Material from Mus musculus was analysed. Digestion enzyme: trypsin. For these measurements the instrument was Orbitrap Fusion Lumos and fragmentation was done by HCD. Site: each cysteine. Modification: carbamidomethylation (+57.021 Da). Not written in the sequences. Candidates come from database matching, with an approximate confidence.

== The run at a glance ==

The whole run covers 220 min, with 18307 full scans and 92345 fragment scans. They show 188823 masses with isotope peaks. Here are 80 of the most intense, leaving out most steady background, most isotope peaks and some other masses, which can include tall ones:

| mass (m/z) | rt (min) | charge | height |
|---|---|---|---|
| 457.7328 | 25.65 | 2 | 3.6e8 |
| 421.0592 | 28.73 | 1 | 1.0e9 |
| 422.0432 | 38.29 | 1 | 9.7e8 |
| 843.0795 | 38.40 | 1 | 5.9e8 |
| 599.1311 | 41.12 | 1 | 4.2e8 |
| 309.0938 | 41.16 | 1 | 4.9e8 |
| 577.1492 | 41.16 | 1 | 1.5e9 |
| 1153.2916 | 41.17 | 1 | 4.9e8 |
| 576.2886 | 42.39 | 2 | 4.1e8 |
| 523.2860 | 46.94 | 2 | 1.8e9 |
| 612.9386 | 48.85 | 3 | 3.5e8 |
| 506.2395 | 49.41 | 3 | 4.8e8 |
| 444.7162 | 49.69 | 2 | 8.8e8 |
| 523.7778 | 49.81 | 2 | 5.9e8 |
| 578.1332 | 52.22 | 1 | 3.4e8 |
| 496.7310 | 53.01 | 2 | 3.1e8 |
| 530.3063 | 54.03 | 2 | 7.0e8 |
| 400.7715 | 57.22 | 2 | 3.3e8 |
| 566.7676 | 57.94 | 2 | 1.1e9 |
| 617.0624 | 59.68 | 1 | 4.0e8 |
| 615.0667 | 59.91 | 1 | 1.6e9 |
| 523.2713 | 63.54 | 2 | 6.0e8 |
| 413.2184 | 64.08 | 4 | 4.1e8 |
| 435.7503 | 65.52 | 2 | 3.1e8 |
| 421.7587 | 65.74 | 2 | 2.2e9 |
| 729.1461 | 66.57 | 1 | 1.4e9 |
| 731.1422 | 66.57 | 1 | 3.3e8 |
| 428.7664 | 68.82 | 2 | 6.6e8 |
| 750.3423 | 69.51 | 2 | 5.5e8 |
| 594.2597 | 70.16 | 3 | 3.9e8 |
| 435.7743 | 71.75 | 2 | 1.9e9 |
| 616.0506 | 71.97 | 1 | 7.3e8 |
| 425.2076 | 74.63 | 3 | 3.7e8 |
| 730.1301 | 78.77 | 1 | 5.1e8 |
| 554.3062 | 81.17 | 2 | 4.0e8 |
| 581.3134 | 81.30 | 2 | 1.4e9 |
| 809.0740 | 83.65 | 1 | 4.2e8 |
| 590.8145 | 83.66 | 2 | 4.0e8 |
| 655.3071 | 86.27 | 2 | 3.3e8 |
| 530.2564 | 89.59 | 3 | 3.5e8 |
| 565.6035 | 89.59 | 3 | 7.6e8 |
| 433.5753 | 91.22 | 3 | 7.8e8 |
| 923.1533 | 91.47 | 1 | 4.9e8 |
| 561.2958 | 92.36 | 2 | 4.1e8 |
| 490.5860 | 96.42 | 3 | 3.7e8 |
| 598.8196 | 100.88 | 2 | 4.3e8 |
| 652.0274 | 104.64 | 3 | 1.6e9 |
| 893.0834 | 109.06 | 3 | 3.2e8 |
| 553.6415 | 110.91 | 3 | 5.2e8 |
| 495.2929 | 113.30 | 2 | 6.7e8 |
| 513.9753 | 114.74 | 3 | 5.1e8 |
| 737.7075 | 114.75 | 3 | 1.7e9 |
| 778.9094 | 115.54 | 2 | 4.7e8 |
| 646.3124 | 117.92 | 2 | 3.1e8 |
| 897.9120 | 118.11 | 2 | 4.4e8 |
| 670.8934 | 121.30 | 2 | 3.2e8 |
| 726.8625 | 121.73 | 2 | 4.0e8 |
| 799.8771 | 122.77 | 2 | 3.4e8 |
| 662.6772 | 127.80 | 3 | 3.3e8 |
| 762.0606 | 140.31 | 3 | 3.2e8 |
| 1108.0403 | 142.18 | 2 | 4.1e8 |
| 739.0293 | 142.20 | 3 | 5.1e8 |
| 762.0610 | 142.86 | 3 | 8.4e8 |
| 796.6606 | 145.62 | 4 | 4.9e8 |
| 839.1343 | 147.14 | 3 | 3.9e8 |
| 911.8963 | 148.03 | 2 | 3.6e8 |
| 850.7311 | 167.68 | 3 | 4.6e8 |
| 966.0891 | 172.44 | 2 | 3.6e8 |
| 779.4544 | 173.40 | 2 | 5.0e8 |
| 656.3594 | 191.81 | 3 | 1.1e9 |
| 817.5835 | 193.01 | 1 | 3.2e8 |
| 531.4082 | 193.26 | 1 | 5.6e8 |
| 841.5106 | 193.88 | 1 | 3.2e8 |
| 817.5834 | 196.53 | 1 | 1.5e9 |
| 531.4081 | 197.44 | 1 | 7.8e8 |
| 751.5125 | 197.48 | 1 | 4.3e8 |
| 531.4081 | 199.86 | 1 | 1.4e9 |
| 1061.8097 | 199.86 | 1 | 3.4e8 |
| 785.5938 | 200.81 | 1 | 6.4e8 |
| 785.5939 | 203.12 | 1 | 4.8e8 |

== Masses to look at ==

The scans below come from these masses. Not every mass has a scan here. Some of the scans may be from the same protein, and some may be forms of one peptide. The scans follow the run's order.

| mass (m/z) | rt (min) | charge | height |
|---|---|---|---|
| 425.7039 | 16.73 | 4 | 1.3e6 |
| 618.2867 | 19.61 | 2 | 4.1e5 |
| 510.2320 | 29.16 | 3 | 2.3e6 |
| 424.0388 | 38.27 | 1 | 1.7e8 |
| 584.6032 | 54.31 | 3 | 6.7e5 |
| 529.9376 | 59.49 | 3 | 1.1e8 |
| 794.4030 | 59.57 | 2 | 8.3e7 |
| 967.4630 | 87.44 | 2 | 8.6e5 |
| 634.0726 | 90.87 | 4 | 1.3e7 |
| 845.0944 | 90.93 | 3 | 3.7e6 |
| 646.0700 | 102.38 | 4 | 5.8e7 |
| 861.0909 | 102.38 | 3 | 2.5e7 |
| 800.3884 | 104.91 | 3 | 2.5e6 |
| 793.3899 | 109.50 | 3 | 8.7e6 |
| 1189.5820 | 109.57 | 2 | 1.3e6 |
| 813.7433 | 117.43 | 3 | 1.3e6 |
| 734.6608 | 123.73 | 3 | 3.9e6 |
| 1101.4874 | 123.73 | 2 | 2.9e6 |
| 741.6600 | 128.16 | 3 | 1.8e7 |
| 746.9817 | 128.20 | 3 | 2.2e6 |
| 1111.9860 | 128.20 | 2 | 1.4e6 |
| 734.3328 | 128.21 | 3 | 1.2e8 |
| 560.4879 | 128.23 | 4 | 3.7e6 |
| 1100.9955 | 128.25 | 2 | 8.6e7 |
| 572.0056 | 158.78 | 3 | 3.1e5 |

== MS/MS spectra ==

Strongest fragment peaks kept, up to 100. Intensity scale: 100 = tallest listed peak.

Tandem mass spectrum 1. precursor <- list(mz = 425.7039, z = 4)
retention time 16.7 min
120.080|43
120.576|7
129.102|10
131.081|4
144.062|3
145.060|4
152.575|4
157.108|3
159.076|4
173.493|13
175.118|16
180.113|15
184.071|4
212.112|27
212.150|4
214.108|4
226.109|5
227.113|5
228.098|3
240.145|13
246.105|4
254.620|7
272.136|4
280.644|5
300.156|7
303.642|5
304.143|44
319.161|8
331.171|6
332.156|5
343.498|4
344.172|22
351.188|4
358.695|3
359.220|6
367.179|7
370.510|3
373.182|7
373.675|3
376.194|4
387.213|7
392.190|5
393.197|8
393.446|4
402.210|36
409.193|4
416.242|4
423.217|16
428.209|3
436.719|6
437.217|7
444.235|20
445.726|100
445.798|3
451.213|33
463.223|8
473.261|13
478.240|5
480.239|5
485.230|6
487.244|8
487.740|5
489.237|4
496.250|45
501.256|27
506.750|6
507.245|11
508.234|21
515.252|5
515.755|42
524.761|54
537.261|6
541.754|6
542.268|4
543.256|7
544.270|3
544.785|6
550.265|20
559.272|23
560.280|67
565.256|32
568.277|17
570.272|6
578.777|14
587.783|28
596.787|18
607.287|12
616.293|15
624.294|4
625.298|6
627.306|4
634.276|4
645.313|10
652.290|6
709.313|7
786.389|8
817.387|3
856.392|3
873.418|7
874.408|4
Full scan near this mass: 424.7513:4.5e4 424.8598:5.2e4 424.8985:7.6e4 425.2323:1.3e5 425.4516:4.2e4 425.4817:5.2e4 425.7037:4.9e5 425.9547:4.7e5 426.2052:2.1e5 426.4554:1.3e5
Annotation: {"175.118": "y1", "376.194": "y3", "463.223": "y4", "560.280": "y5", "280.644": "y5²⁺", "358.695": "y6²⁺", "402.210": "y7²⁺", "445.726": "y8²⁺", "496.250": "y9²⁺", "331.171": "y9³⁺", "524.761": "y10²⁺", "568.277": "y11²⁺", "596.787": "y12²⁺", "625.298": "y13²⁺", "304.143": "b2", "152.575": "b2²⁺", "451.213": "b3", "226.109": "b3²⁺", "508.234": "b4", "254.620": "b4²⁺", "565.256": "b5", "652.290": "b6", "709.313": "b7", "157.108": "y1-H2O", "272.136": "y2-NH3", "542.268": "y5-H2O", "543.256": "y5-NH3", "786.389": "y7-NH3", "873.418": "y8-NH3", "436.719": "y8-H2O²⁺", "437.217": "y8-NH3²⁺", "487.244": "y9-H2O²⁺", "487.740": "y9-NH3²⁺", "515.755": "y10-H2O²⁺", "559.272": "y11-H2O²⁺", "587.783": "y12-H2O²⁺", "616.293": "y13-H2O²⁺", "240.145": "b2-CH4SO", "144.062": "b2-NH3²⁺", "387.213": "b3-CH4SO", "444.235": "b4-CH4SO", "246.105": "b4-NH3²⁺", "501.256": "b5-CH4SO", "634.276": "b6-H2O", "645.313": "b7-CH4SO", "423.217": "a3", "480.239": "a4", "537.261": "a5", "624.294": "a6", "131.081": "internal GT-CO", "145.060": "internal GS", "159.076": "internal GT", "120.080": "imm(F)"}
Peptide matches:
1) RM(+15.99)FGGSGTSSRPSSNR: near certain, 99%
Protein: Vimentin (Vim, P20152)

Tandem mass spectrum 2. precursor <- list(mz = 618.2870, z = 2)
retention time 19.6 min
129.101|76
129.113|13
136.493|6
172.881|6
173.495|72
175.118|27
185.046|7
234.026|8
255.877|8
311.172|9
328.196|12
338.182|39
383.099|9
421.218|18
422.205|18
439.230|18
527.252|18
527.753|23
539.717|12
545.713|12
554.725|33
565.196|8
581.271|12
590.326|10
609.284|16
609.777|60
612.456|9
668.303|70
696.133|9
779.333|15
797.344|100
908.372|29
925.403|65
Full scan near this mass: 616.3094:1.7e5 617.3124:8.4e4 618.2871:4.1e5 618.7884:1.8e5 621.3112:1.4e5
Annotation: {"175.118": "y1", "338.182": "y2", "581.271": "y4", "668.303": "y5", "797.344": "y6", "925.403": "y7", "527.252": "y8²⁺", "311.172": "b3", "439.230": "b4", "779.333": "y6-H2O", "908.372": "y7-NH3", "421.218": "b4-H2O", "422.205": "b4-NH3", "609.284": "prec-H2O²⁺", "609.777": "prec-NH3²⁺", "328.196": "internal AKQ", "129.113": "imm(R)", "527.753": "y8²⁺+i"}
Peptide matches:
1) (-17.03)-QAKQESNEYR: near certain, 99%
Protein: Vimentin (Vim, P20152)

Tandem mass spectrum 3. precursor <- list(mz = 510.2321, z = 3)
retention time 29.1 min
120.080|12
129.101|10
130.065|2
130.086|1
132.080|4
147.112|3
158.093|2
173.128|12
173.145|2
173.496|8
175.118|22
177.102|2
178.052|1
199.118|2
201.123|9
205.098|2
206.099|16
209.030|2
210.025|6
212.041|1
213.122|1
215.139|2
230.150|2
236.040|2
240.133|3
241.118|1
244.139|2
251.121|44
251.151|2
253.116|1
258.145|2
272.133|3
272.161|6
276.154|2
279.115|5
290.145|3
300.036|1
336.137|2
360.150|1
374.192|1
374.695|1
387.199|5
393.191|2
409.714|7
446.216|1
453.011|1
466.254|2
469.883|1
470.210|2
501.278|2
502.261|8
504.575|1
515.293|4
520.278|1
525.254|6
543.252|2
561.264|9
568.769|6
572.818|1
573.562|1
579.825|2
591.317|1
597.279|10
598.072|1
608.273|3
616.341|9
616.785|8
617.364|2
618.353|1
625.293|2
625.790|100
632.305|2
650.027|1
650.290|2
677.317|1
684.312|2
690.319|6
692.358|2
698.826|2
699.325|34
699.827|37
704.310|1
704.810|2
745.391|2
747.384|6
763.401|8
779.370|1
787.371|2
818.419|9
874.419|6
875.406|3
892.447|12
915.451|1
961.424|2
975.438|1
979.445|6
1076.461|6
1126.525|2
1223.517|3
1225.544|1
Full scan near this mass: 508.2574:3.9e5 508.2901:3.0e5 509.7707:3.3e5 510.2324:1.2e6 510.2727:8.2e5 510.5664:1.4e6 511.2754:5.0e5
Annotation: {"175.118": "y1", "290.145": "y2", "561.264": "y5", "446.216": "y8²⁺", "525.254": "y10²⁺", "568.769": "y11²⁺", "597.279": "y12²⁺", "625.790": "y13²⁺", "699.325": "y14²⁺", "279.115": "b2", "336.137": "b3", "158.093": "y1-NH3", "360.150": "y3-NH3", "543.252": "y5-H2O", "272.133": "y5-H2O²⁺", "787.371": "y7-NH3", "975.438": "y9-NH3", "616.785": "y13-H2O²⁺", "690.319": "y14-H2O²⁺", "251.121": "a2", "177.102": "internal FG-CO", "205.098": "internal FG", "244.139": "internal SR", "120.080": "imm(F)", "699.827": "y14²⁺+i"}
Peptide matches:
1) MFGGSGTSSRPSSN(+0.98)R: near certain, 98%
Protein: Vimentin (Vim, P20152)

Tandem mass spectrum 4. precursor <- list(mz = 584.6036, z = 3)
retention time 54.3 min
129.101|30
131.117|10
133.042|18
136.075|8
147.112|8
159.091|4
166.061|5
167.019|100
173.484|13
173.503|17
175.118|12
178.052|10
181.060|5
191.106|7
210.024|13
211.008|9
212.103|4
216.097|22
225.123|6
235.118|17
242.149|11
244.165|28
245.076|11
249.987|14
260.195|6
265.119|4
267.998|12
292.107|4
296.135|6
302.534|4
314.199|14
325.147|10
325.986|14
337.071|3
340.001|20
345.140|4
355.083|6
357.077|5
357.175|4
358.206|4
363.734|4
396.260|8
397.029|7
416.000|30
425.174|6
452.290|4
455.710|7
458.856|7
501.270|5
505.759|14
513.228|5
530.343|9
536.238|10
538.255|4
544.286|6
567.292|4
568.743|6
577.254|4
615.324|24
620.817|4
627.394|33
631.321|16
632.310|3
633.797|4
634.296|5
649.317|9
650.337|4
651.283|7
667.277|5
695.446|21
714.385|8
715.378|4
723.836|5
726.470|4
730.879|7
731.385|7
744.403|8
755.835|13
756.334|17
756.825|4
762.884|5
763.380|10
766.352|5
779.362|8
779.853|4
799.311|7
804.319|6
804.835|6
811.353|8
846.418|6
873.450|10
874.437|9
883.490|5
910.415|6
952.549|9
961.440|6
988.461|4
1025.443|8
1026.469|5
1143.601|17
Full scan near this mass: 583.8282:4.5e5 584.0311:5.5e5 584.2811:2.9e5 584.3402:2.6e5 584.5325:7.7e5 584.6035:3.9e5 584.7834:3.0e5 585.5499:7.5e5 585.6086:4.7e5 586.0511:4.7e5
Annotation: {"175.118": "y1", "651.283": "y5", "779.362": "y6", "910.415": "y7", "455.710": "y7²⁺", "1025.443": "y8", "513.228": "y8²⁺", "577.254": "y9²⁺", "633.797": "y10²⁺", "755.835": "y12²⁺", "242.149": "b2", "357.175": "b3", "715.378": "y6-CH4SO", "846.418": "y7-CH4SO", "961.440": "y8-CH4SO", "568.743": "y9-NH3²⁺", "723.836": "y12-CH4SO²⁺", "811.353": "y13-NH3²⁺", "225.123": "b2-NH3", "634.296": "y10²⁺+i", "756.334": "y12²⁺+i"}
Peptide matches:
1) LQDEIQN(+0.98)MKEEM(+15.99)AR: likely, 75%
2) LQDEIQN(+0.98)M(+15.99)KEEMAR: long shot, 15%
The fragments leave the site open.
Protein: Vimentin (Vim, P20152)

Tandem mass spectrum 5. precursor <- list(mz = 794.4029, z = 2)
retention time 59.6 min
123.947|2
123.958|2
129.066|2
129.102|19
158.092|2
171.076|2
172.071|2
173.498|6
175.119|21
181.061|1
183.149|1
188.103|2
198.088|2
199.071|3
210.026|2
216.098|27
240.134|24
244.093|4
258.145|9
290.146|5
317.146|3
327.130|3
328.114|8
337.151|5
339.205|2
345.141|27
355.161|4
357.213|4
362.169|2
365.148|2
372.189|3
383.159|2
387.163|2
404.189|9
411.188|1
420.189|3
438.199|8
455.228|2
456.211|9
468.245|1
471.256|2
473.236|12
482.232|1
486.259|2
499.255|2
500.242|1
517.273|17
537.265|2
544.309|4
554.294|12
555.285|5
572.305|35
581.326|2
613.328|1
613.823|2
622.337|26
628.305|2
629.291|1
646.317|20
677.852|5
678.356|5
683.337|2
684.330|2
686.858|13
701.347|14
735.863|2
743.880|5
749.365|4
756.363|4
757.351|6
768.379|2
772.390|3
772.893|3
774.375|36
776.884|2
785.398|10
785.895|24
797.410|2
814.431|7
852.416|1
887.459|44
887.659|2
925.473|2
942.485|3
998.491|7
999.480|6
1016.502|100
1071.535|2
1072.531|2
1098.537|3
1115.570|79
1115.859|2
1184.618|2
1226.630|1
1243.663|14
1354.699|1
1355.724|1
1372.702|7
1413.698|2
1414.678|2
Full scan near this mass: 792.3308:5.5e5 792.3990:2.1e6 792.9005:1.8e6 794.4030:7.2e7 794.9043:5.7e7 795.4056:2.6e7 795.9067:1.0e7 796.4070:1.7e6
Annotation: {"175.119": "y1", "290.146": "y2", "404.189": "y3", "517.273": "y4", "646.317": "y5", "774.375": "y6", "887.459": "y7", "1016.502": "y8", "1115.570": "y9", "1243.663": "y10", "622.337": "y10²⁺", "1372.702": "y11", "686.858": "y11²⁺", "743.880": "y12²⁺", "216.098": "b2", "345.141": "b3", "473.236": "b4", "572.305": "b5", "701.347": "b6", "814.431": "b7", "942.485": "b8", "1071.535": "b9", "1184.618": "b10", "1413.698": "b12", "158.092": "y1-NH3", "387.163": "y3-NH3", "500.242": "y4-NH3", "628.305": "y5-H2O", "629.291": "y5-NH3", "756.363": "y6-H2O", "757.351": "y6-NH3", "998.491": "y8-H2O", "999.480": "y8-NH3", "1098.537": "y9-NH3", "1226.630": "y10-NH3", "613.328": "y10-H2O²⁺", "613.823": "y10-NH3²⁺", "1354.699": "y11-H2O", "677.852": "y11-H2O²⁺", "198.088": "b2-H2O", "199.071": "b2-NH3", "327.130": "b3-H2O", "328.114": "b3-NH3", "455.228": "b4-H2O", "456.211": "b4-NH3", "554.294": "b5-H2O", "683.337": "b6-H2O", "797.410": "b7-NH3", "188.103": "a2", "317.146": "a3", "544.309": "a5", "785.398": "prec-H2O²⁺", "785.895": "prec-NH3²⁺", "240.134": "internal EK-H2O", "244.093": "internal NE", "258.145": "internal EK", "339.205": "internal EKV-H2O", "357.213": "internal EKV", "372.189": "internal NEK", "471.256": "internal NEKV", "486.259": "internal EKVE", "678.356": "y11-H2O²⁺+i", "1072.531": "b9+i"}
Peptide matches:
1) TNEKVELQELNDR: near certain, 99%
Protein: Vimentin (Vim, P20152) (or a close relative)

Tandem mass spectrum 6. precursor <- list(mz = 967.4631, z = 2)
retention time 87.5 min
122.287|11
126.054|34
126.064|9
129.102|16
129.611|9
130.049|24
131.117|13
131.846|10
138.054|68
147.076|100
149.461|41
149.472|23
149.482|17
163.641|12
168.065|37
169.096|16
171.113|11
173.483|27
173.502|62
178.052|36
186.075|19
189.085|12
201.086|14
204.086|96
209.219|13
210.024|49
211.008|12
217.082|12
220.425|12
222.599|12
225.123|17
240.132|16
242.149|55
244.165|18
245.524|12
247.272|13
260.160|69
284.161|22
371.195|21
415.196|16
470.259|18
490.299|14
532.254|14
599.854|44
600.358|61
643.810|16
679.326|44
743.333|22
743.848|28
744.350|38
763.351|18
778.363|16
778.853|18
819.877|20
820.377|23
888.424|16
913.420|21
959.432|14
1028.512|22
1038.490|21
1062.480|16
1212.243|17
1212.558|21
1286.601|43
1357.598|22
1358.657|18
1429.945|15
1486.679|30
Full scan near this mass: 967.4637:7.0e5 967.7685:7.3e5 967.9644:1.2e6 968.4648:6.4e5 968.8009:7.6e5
Annotation: {"147.076": "y1", "260.160": "y2", "242.149": "b2", "371.195": "b3", "744.350": "b6", "1028.512": "b8", "1286.601": "b10", "643.810": "b10²⁺", "679.326": "b11²⁺", "1486.679": "b12", "743.848": "b12²⁺", "130.049": "y1-NH3", "225.123": "b2-NH3", "778.363": "b13-H2O²⁺", "778.853": "b13-NH3²⁺", "415.196": "internal REE"}
Peptide matches:
1) LQEEMLQREEAESTLQ: near certain, 99%
Protein: Vimentin (Vim, P20152)

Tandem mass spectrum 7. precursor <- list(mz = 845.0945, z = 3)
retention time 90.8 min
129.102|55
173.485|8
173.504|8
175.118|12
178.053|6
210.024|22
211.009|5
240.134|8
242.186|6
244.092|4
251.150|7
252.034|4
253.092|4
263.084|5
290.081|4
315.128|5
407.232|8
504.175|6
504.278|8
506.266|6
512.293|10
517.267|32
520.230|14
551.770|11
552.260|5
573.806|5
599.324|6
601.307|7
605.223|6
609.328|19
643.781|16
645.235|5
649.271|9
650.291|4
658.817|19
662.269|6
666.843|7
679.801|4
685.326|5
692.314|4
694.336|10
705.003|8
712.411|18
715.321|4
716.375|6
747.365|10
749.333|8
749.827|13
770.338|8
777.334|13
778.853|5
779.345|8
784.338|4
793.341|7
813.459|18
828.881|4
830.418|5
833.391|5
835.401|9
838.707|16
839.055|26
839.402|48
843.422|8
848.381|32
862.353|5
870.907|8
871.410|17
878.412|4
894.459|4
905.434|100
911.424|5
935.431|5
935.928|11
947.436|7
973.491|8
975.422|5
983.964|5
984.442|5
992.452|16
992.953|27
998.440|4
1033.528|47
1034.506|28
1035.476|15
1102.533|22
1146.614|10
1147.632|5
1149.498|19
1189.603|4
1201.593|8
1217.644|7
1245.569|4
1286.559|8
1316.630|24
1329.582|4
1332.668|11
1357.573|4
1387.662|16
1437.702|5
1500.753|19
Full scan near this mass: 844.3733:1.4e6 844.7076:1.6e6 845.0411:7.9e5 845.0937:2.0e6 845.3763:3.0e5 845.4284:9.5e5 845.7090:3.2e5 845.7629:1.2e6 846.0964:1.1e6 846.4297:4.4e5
Annotation: {"175.118": "y1", "504.278": "y4", "747.365": "y6", "905.434": "y8", "1033.528": "y9", "517.267": "y9²⁺", "1146.614": "y10", "573.806": "y10²⁺", "1217.644": "y11", "609.328": "y11²⁺", "1332.668": "y12", "666.843": "y12²⁺", "716.375": "y13²⁺", "512.293": "b4", "599.324": "b5", "712.411": "b6", "813.459": "b7", "407.232": "b7²⁺", "973.491": "b8", "1102.533": "b9", "551.770": "b9²⁺", "1201.593": "b10", "601.307": "b10²⁺", "1316.630": "b11", "658.817": "b11²⁺", "1387.662": "b12", "694.336": "b12²⁺", "1500.753": "b13", "685.326": "b12-H2O²⁺", "242.186": "internal LK", "244.092": "internal NE", "290.081": "internal CE", "504.175": "internal CEVD"}
Peptide matches:
1) RQVQSLTCEVDALKGTNESLER: near certain, 99%
Protein: Vimentin (Vim, P20152)

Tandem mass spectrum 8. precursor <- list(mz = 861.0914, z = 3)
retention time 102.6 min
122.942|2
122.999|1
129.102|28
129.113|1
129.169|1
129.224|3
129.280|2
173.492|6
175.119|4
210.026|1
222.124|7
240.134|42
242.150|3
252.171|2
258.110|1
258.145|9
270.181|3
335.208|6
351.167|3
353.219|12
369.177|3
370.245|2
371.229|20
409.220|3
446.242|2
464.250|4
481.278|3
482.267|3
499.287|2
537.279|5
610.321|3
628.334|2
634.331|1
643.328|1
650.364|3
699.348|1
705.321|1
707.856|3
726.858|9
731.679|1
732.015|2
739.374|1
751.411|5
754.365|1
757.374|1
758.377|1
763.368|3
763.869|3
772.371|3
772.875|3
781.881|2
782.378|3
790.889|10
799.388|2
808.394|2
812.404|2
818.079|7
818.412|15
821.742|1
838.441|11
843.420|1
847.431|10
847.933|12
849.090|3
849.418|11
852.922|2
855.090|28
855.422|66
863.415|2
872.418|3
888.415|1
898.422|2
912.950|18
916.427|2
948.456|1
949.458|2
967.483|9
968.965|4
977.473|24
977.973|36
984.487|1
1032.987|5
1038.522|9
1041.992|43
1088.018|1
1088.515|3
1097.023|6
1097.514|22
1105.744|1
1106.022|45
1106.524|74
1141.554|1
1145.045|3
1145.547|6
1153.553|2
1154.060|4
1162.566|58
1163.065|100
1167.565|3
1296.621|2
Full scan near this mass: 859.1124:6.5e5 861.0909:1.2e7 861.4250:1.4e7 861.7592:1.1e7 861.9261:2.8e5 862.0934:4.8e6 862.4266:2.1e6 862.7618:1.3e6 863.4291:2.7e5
Annotation: {"175.119": "y1", "409.220": "y3", "537.279": "y4", "650.364": "y5", "751.411": "y6", "838.441": "y7", "967.483": "y8", "1038.522": "y9", "1167.565": "y10", "726.858": "y12²⁺", "790.889": "y13²⁺", "847.431": "y14²⁺", "912.950": "y15²⁺", "977.473": "y16²⁺", "1041.992": "y17²⁺", "1106.022": "y18²⁺", "1162.566": "y19²⁺", "818.079": "y20³⁺", "258.145": "b2", "371.229": "b3", "499.287": "b4", "628.334": "b5", "757.374": "b6", "888.415": "b7", "643.328": "b10²⁺", "707.856": "b11²⁺", "772.371": "b12²⁺", "872.418": "b14²⁺", "781.881": "y13-H2O²⁺", "782.378": "y13-NH3²⁺", "968.965": "y16-NH3²⁺", "1032.987": "y17-H2O²⁺", "1097.023": "y18-H2O²⁺", "1097.514": "y18-NH3²⁺", "1153.553": "y19-H2O²⁺", "1154.060": "y19-NH3²⁺", "240.134": "b2-H2O", "353.219": "b3-H2O", "481.278": "b4-H2O", "610.321": "b5-H2O", "634.331": "b10-H2O²⁺", "763.368": "b12-H2O²⁺", "763.869": "b12-NH3²⁺", "799.388": "b13-NH3²⁺", "863.415": "b14-H2O²⁺", "855.090": "prec-H2O³⁺", "855.422": "prec-NH3³⁺", "242.150": "internal LQ", "258.110": "internal QE", "370.245": "internal KLQ", "129.113": "imm(R)", "772.875": "b12²⁺+i", "818.412": "y20³⁺+i", "847.933": "y14²⁺+i", "977.973": "y16²⁺+i", "1106.524": "y18²⁺+i", "1163.065": "y19²⁺+i"}
Peptide matches:
1) EKLQEEMLQREEAESTLQSFR: near certain, 99%
Protein: Vimentin (Vim, P20152)

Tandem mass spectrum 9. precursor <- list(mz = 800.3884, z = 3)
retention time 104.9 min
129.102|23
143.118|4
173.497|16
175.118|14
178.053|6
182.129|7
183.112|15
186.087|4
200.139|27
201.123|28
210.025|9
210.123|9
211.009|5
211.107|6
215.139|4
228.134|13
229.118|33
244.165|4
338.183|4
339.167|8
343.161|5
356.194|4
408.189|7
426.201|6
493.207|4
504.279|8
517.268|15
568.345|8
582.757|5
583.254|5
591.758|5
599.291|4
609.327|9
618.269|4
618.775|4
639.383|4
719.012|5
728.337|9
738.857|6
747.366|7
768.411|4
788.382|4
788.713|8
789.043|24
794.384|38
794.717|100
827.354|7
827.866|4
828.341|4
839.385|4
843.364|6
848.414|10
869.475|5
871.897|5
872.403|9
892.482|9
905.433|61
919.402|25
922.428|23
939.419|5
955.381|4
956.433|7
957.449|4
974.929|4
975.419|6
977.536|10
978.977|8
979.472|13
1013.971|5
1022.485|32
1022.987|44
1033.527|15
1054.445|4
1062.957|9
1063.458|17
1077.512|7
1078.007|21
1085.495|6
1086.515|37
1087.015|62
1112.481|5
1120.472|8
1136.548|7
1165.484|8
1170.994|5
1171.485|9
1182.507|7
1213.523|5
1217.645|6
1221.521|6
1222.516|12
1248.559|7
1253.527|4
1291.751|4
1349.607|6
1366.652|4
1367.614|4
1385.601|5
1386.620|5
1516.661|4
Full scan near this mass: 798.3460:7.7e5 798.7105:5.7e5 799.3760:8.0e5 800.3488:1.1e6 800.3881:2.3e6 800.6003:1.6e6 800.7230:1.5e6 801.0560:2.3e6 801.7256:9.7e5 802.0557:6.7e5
Compared with scan 7, this peptide measures about 134.12 Da lighter. Recurring here: that scan's y1, y4, y6, y8, y9, y9²⁺, y11 and y11²⁺. Shifted by that mass: that scan's b11 to 1182.507 (b10 here), b12 to 1253.527 (b11 here).
Annotation: {"175.118": "y1", "504.279": "y4", "747.366": "y6", "848.414": "y7", "905.433": "y8", "1033.527": "y9", "517.268": "y9²⁺", "1217.645": "y11", "609.327": "y11²⁺", "871.897": "y15²⁺", "922.428": "y16²⁺", "978.977": "y17²⁺", "1022.485": "y18²⁺", "1086.515": "y19²⁺", "228.134": "b2", "356.194": "b3", "1182.507": "b10", "1253.527": "b11", "1013.971": "y18-NH3²⁺", "1077.512": "y19-H2O²⁺", "1078.007": "y19-NH3²⁺", "210.123": "b2-H2O", "211.107": "b2-NH3", "338.183": "b3-H2O", "339.167": "b3-NH3", "426.201": "b4-NH3", "1165.484": "b10-NH3", "1349.607": "b12-NH3", "738.857": "b13-H2O²⁺", "200.139": "a2", "794.384": "prec-H2O³⁺", "794.717": "prec-NH3³⁺", "183.112": "internal SL-H2O", "201.123": "internal SL", "215.139": "internal LT", "229.118": "internal EV", "872.403": "y15²⁺+i", "979.472": "y17²⁺+i", "1022.987": "y18²⁺+i", "1087.015": "y19²⁺+i"}
Peptide matches:
1) QVQSLTCEVDALKGTNESLER and a sodium ion in place of a proton (+21.982 Da), position not fixed by the fragments: very likely, 90%
Protein: Vimentin (Vim, P20152)

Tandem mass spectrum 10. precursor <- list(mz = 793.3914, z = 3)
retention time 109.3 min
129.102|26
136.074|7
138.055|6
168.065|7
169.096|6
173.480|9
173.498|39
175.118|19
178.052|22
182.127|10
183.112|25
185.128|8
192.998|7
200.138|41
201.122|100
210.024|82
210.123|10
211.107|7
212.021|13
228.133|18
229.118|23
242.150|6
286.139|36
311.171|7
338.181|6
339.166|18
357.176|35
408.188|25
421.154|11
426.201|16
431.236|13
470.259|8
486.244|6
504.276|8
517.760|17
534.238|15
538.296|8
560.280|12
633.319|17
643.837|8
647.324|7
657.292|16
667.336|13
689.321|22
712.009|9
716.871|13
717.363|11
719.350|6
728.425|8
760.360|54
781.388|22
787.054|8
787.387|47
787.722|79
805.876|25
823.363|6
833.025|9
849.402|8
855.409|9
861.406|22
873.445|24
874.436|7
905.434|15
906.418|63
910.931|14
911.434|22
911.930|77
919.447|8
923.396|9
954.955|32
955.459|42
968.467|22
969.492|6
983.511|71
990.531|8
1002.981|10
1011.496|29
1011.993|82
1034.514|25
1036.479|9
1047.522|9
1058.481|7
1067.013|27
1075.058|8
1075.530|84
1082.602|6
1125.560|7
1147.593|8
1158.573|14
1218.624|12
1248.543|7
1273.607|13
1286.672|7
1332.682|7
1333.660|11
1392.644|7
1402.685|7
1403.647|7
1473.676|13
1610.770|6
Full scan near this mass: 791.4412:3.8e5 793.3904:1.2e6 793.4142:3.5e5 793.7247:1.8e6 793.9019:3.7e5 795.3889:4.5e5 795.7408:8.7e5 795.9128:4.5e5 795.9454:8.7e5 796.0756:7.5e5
Relative to scan 9, the neutral mass is about 20.99 Da lighter. Shared peaks include that scan's b2, y1 and y4. Moved by the same mass, divided by the ion's charge: that scan's y15²⁺ to 861.406, y16²⁺ to 911.930, y17²⁺ to 968.467, y18²⁺ to 1011.993.
Annotation: {"175.118": "y1", "504.276": "y4", "633.319": "y5", "849.402": "y7", "906.418": "y8", "1034.514": "y9", "517.760": "y9²⁺", "1147.593": "y10", "1218.624": "y11", "1333.660": "y12", "667.336": "y12²⁺", "716.871": "y13²⁺", "781.388": "y14²⁺", "861.406": "y15²⁺", "911.930": "y16²⁺", "968.467": "y17²⁺", "1011.993": "y18²⁺", "1125.560": "y20²⁺", "228.133": "b2", "1002.981": "y18-H2O²⁺", "1067.013": "y19-H2O²⁺", "210.123": "b2-H2O", "211.107": "b2-NH3", "338.181": "b3-H2O", "339.166": "b3-NH3", "426.201": "b4-NH3", "538.296": "b5-H2O", "200.138": "a2", "787.387": "prec-H2O³⁺", "787.722": "prec-NH3³⁺", "286.139": "internal VDA"}
Peptide matches:
1) QVQSLTCEVDALKGTN(+0.98)ESLER: very likely, 90%
Protein: Vimentin (Vim, P20152)

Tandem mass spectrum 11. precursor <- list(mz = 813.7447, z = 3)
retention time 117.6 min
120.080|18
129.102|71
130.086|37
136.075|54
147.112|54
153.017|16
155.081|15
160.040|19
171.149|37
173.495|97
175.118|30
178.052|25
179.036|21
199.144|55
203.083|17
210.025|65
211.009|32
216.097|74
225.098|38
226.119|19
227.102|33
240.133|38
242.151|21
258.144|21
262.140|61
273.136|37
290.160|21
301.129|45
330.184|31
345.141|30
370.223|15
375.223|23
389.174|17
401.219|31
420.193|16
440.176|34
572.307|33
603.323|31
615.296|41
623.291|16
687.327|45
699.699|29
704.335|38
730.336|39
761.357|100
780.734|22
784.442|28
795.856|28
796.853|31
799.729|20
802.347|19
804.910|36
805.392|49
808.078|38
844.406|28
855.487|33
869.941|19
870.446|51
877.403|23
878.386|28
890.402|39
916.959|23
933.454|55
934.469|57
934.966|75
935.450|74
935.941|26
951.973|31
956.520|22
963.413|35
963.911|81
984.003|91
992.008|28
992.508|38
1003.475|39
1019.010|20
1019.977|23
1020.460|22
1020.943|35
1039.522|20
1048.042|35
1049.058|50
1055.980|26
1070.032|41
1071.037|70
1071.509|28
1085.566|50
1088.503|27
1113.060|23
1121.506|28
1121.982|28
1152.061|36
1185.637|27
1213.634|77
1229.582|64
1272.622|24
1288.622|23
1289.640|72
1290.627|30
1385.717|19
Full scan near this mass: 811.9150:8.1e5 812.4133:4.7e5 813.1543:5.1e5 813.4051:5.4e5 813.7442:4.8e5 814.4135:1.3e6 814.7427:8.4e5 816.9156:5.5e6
Relative to scan 5, the neutral mass is about 851.42 Da heavier. Recurring here: that scan's b2, b3 and b5. Shifted by that mass, divided by the ion's charge: that scan's y10²⁺ to 1048.042 (y17²⁺ here).
Annotation: {"147.112": "y1", "262.140": "y2", "375.223": "y3", "870.446": "y7", "869.941": "y14²⁺", "934.469": "y15²⁺", "984.003": "y16²⁺", "1048.042": "y17²⁺", "216.097": "b2", "345.141": "b3", "572.307": "b5", "129.102": "y1-H2O", "130.086": "y1-NH3", "1039.522": "y17-NH3²⁺", "808.078": "prec-NH3³⁺", "120.080": "imm(F)", "136.075": "imm(Y)", "934.966": "y15²⁺+i"}
Peptide matches:
1) TNEKVELQELNDRFANYIDK: very likely, 90%
Protein: Vimentin (Vim, P20152)

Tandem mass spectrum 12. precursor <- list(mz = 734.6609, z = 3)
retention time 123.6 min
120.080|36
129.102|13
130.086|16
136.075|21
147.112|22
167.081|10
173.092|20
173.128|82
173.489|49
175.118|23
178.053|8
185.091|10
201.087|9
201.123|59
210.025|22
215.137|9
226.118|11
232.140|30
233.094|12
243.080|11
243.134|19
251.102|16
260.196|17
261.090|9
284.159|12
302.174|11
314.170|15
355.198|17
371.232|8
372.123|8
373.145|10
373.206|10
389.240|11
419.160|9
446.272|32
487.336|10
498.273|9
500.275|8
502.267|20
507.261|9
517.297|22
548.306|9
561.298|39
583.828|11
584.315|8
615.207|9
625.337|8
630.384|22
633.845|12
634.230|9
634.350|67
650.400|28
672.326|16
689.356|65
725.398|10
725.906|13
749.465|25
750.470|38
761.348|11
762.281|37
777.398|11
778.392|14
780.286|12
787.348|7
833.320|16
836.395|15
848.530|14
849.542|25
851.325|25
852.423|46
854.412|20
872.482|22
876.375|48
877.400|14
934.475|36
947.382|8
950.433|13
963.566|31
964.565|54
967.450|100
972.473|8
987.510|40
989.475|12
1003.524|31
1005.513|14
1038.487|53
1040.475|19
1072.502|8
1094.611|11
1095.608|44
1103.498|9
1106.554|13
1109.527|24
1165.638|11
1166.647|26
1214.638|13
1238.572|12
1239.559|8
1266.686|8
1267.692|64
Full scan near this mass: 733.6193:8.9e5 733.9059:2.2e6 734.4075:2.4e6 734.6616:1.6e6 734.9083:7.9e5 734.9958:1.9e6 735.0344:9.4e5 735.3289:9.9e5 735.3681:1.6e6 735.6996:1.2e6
Annotation: {"175.118": "y1", "232.140": "y2", "446.272": "y4", "561.298": "y5", "967.450": "y8", "1038.487": "y9", "1109.527": "y10", "1238.572": "y11", "261.090": "b2", "780.286": "b6", "851.325": "b7", "672.326": "y6-H2O", "950.433": "y8-NH3", "243.080": "b2-H2O", "372.123": "b3-H2O", "615.207": "b5-H2O", "762.281": "b6-H2O", "833.320": "b7-H2O", "947.382": "b8-NH3", "233.094": "a2", "314.170": "internal ALE", "120.080": "imm(F)", "136.075": "imm(Y)"}
Peptide matches:
1) EMEENFALEAANYEDTIGR: near certain, 99%
Protein: Vimentin (Vim, P20152) (or a close relative)
Apparently also in the isolation window: APQETYADIGGLDNQIQEIK [z=3] - y1 147.112, y2 260.196, y3 389.240, y4 517.297, y5 630.384, b7 761.348, y7 872.482, b8 876.375, y8 987.510, b11 1103.498, y11 1214.638

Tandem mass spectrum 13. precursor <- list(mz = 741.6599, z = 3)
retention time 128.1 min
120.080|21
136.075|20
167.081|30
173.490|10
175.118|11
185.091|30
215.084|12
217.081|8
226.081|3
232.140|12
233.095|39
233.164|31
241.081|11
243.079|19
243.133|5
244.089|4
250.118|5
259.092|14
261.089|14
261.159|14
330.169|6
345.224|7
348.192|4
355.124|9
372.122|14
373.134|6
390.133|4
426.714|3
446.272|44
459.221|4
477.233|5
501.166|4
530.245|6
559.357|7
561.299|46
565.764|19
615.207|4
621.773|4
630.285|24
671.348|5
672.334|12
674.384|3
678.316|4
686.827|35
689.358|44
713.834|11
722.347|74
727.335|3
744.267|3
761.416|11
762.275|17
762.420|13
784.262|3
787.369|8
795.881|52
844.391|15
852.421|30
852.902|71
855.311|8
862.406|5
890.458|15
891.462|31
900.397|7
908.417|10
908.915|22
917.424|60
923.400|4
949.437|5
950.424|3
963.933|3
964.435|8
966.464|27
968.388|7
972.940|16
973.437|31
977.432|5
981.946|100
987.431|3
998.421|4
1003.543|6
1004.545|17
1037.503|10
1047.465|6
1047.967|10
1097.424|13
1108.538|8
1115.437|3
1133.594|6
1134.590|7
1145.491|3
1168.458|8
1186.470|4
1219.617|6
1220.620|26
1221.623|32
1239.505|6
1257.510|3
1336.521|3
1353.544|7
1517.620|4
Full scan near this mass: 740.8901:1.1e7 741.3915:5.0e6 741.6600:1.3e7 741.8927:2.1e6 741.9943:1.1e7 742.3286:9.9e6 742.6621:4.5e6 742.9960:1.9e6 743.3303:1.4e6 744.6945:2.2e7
Annotation: {"175.118": "y1", "232.140": "y2", "345.224": "y3", "446.272": "y4", "561.299": "y5", "689.358": "y6", "852.421": "y7", "426.714": "y7²⁺", "966.464": "y8", "1037.503": "y9", "1108.538": "y10", "630.285": "y11²⁺", "686.827": "y12²⁺", "722.347": "y13²⁺", "795.881": "y14²⁺", "852.902": "y15²⁺", "917.424": "y16²⁺", "981.946": "y17²⁺", "1047.465": "y18²⁺", "261.089": "b2", "390.133": "b3", "1115.437": "b9", "1186.470": "b10", "1257.510": "b11", "671.348": "y6-H2O", "672.334": "y6-NH3", "949.437": "y8-NH3", "621.773": "y11-NH3²⁺", "678.316": "y12-NH3²⁺", "713.834": "y13-NH3²⁺", "787.369": "y14-NH3²⁺", "844.391": "y15-NH3²⁺", "908.417": "y16-H2O²⁺", "908.915": "y16-NH3²⁺", "972.940": "y17-H2O²⁺", "973.437": "y17-NH3²⁺", "243.079": "b2-H2O", "372.122": "b3-H2O", "501.166": "b4-H2O", "615.207": "b5-H2O", "762.275": "b6-H2O", "1097.424": "b9-H2O", "1168.458": "b10-H2O", "1239.505": "b11-H2O", "1353.544": "b12-H2O", "233.095": "a2", "217.081": "internal DT", "241.081": "internal EE-H2O", "259.092": "internal EE", "330.169": "internal DTI", "355.124": "internal EEN-H2O", "373.134": "internal EEN", "120.080": "imm(F)", "136.075": "imm(Y)", "1047.967": "y18²⁺+i"}
Peptide matches:
1) EMEENFALEAANYQDTIGR, carrying a sodium ion in place of a proton (+21.982 Da) at an undetermined site: very likely, 90%
Protein: Vimentin (Vim, P20152)

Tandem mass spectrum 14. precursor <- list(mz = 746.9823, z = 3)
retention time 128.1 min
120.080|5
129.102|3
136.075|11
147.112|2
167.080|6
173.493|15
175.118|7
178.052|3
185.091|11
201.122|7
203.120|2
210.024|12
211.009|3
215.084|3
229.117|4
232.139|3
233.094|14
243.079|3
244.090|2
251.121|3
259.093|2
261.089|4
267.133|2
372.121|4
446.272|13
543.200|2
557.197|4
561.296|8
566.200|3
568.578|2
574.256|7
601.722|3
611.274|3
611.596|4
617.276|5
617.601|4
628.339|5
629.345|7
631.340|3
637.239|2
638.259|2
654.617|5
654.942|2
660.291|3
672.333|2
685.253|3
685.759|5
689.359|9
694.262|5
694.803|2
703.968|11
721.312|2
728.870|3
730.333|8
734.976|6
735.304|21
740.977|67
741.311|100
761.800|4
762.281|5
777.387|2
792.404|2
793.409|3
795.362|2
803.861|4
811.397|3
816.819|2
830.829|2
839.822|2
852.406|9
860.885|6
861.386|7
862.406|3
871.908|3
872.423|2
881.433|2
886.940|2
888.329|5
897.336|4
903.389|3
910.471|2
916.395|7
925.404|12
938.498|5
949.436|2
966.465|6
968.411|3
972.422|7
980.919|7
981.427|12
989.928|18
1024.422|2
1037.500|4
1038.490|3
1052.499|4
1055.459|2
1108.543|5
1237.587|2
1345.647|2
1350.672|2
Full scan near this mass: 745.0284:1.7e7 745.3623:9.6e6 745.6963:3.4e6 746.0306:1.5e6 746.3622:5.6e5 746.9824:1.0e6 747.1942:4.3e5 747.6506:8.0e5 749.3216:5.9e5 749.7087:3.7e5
Relative to scan 13, this peptide measures about 15.97 Da heavier. Recurring here: that scan's y2, y4, y5, y6, y7, y8, y9 and y10. Shifted by that mass, divided by the ion's charge: scan 13's y11²⁺ to 638.259, y12²⁺ to 694.803, y13²⁺ to 730.333, y14²⁺ to 803.861, y15²⁺ to 860.885.
Annotation: {"175.118": "y1", "232.139": "y2", "446.272": "y4", "561.296": "y5", "689.359": "y6", "852.406": "y7", "966.465": "y8", "1037.500": "y9", "1108.543": "y10", "638.259": "y11²⁺", "694.803": "y12²⁺", "730.333": "y13²⁺", "803.861": "y14²⁺", "860.885": "y15²⁺", "925.404": "y16²⁺", "617.276": "y16³⁺", "989.928": "y17²⁺", "660.291": "y17³⁺", "1055.459": "y18²⁺", "703.968": "y18³⁺", "261.089": "b2", "672.333": "y6-NH3", "949.436": "y8-NH3", "721.312": "y13-H2O²⁺", "795.362": "y14-NH3²⁺", "916.395": "y16-H2O²⁺", "980.919": "y17-H2O²⁺", "981.427": "y17-NH3²⁺", "243.079": "b2-H2O", "372.121": "b3-H2O", "762.281": "b6-H2O", "233.094": "a2", "740.977": "prec-H2O³⁺", "741.311": "prec-NH3³⁺", "244.090": "internal EN", "259.093": "internal EE", "120.080": "imm(F)", "136.075": "imm(Y)", "861.386": "y15²⁺+i"}
Peptide matches:
1) EMEENFALEAANYQDTIGR with a calcium ion in place of two protons (+37.947 Da); the site is not settled: very likely, 90%
Protein: Vimentin (Vim, P20152)

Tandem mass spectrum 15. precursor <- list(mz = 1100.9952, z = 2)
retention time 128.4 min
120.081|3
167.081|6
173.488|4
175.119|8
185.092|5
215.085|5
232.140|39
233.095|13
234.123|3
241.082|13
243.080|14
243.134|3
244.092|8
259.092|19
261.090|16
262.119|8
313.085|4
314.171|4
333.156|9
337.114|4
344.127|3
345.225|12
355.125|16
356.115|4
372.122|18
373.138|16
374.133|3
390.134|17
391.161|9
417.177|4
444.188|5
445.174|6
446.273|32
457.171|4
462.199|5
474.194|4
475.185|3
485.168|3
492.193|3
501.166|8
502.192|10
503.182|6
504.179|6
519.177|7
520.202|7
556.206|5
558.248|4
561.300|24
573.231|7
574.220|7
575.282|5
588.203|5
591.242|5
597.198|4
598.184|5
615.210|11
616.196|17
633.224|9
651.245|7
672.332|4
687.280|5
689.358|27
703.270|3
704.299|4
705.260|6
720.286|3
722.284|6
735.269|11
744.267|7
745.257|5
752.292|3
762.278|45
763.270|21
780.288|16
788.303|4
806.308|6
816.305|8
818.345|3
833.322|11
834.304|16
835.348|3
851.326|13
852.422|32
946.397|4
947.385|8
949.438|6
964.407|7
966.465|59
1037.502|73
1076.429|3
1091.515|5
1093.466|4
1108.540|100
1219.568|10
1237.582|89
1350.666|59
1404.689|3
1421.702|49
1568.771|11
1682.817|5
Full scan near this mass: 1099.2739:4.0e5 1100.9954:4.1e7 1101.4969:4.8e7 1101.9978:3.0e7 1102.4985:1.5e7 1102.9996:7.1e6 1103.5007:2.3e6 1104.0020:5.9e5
Relative to scan 13, the neutral mass is about 21.98 Da lighter. The peaks in common include that scan's y3, y4, y5, y6, y7, y8, y9 and y10.
Annotation: {"175.119": "y1", "232.140": "y2", "345.225": "y3", "446.273": "y4", "561.300": "y5", "689.358": "y6", "852.422": "y7", "966.465": "y8", "1037.502": "y9", "1108.540": "y10", "1237.582": "y11", "1350.666": "y12", "1421.702": "y13", "1568.771": "y14", "1682.817": "y15", "261.090": "b2", "390.134": "b3", "519.177": "b4", "633.224": "b5", "780.288": "b6", "851.326": "b7", "964.407": "b8", "672.332": "y6-NH3", "949.438": "y8-NH3", "1091.515": "y10-NH3", "1219.568": "y11-H2O", "1404.689": "y13-NH3", "243.080": "b2-H2O", "372.122": "b3-H2O", "501.166": "b4-H2O", "615.210": "b5-H2O", "616.196": "b5-NH3", "762.278": "b6-H2O", "833.322": "b7-H2O", "834.304": "b7-NH3", "946.397": "b8-H2O", "947.385": "b8-NH3", "1076.429": "b9-NH3", "233.095": "a2", "752.292": "a6", "234.123": "internal NF-CO", "241.082": "internal EE-H2O", "243.134": "internal LE", "244.092": "internal EN", "259.092": "internal EE", "262.119": "internal NF", "314.171": "internal ALE", "333.156": "internal NFA", "355.125": "internal EEN-H2O", "373.138": "internal EEN", "391.161": "internal ENF", "462.199": "internal ENFA", "504.179": "internal MEEN", "520.202": "internal EENF", "120.081": "imm(F)"}
Peptide matches:
1) EMEENFALEAANYQDTIGR: near certain, 99%
Protein: Vimentin (Vim, P20152)

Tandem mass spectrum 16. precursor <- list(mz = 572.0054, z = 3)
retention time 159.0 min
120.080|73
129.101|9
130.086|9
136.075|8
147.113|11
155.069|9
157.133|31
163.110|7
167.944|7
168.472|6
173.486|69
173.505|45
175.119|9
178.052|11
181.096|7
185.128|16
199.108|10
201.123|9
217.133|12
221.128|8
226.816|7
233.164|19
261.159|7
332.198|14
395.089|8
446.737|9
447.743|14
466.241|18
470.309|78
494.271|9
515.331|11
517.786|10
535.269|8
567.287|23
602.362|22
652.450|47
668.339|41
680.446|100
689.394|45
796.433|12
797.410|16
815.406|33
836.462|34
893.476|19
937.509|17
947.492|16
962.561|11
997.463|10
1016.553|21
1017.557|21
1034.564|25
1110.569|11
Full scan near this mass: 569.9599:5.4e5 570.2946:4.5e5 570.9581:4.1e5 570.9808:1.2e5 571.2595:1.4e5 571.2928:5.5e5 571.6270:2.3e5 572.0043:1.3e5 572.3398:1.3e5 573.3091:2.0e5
Annotation: {"175.119": "y1", "515.331": "y4", "602.362": "y5", "689.394": "y6", "836.462": "y7", "937.509": "y8", "1034.564": "y9", "517.786": "y9²⁺", "470.309": "b4", "680.446": "b6", "1016.553": "y9-H2O", "652.450": "a6", "181.096": "internal PT-H2O", "199.108": "internal PT", "201.123": "internal IS", "120.080": "imm(F)", "1017.557": "y9-H2O+i"}
Peptide matches:
1) RISLPLPTFSSLNLR: near certain, 99%
Protein: Vimentin (Vim, P20152)

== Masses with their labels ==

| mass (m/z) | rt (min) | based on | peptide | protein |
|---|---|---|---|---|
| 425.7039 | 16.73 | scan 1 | RM(+15.99)FGGSGTSSRPSSNR | Vim |
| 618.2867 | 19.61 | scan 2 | (-17.03)-QAKQESNEYR | Vim |
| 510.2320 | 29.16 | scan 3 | MFGGSGTSSRPSSN(+0.98)R | Vim |
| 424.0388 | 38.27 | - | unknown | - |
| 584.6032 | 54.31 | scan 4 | LQDEIQN(+0.98)MKEEM(+15.99)AR (site uncertain) | Vim |
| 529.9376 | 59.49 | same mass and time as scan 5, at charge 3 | TNEKVELQELNDR | Vim (or a close relative) |
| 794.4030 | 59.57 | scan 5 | TNEKVELQELNDR | Vim (or a close relative) |
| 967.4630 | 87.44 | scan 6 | LQEEMLQREEAESTLQ | Vim |
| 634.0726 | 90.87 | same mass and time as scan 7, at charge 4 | RQVQSLTCEVDALKGTNESLER | Vim |
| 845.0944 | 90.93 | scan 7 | RQVQSLTCEVDALKGTNESLER | Vim |
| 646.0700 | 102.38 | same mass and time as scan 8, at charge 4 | EKLQEEMLQREEAESTLQSFR | Vim |
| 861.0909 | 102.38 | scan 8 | EKLQEEMLQREEAESTLQSFR | Vim |
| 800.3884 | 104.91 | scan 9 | QVQSLTCEVDALKGTNESLER, carrying a sodium ion in place of a proton (+21.982 Da) at an undetermined site | Vim |
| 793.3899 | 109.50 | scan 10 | QVQSLTCEVDALKGTN(+0.98)ESLER | Vim |
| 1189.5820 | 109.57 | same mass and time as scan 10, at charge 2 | QVQSLTCEVDALKGTN(+0.98)ESLER | Vim |
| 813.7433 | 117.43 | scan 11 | TNEKVELQELNDRFANYIDK | Vim |
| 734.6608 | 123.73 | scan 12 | EMEENFALEAANYEDTIGR | Vim (or a close relative) |
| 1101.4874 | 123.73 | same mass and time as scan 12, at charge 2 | EMEENFALEAANYEDTIGR | Vim (or a close relative) |
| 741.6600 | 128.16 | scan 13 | EMEENFALEAANYQDTIGR + a sodium ion in place of a proton (+21.982 Da) (site open) | Vim |
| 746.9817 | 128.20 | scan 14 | EMEENFALEAANYQDTIGR plus a calcium ion in place of two protons (+37.947 Da), site not determined | Vim |
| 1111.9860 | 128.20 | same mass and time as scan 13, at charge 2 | EMEENFALEAANYQDTIGR, carrying a sodium ion in place of a proton (+21.982 Da) at an undetermined site | Vim |
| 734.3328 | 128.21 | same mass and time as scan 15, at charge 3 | EMEENFALEAANYQDTIGR | Vim |
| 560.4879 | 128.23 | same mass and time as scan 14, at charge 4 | EMEENFALEAANYQDTIGR plus a calcium ion in place of two protons (+37.947 Da), site not determined | Vim |
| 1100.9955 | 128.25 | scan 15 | EMEENFALEAANYQDTIGR | Vim |
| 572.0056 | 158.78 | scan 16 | RISLPLPTFSSLNLR | Vim |

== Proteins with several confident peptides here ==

- Scans 1, 2, 3, 4, 5, 6, 7, 8, 9, 10, 11, 12, 13, 14, 15 and 16: 13 peptides of Vimentin (Vim, P20152). These scans cover residues 13-28, 101-120, 187-207, 311-342, 346-378 and 410-424 of its 466 residues. 2 of the peptides could also come from a close relative.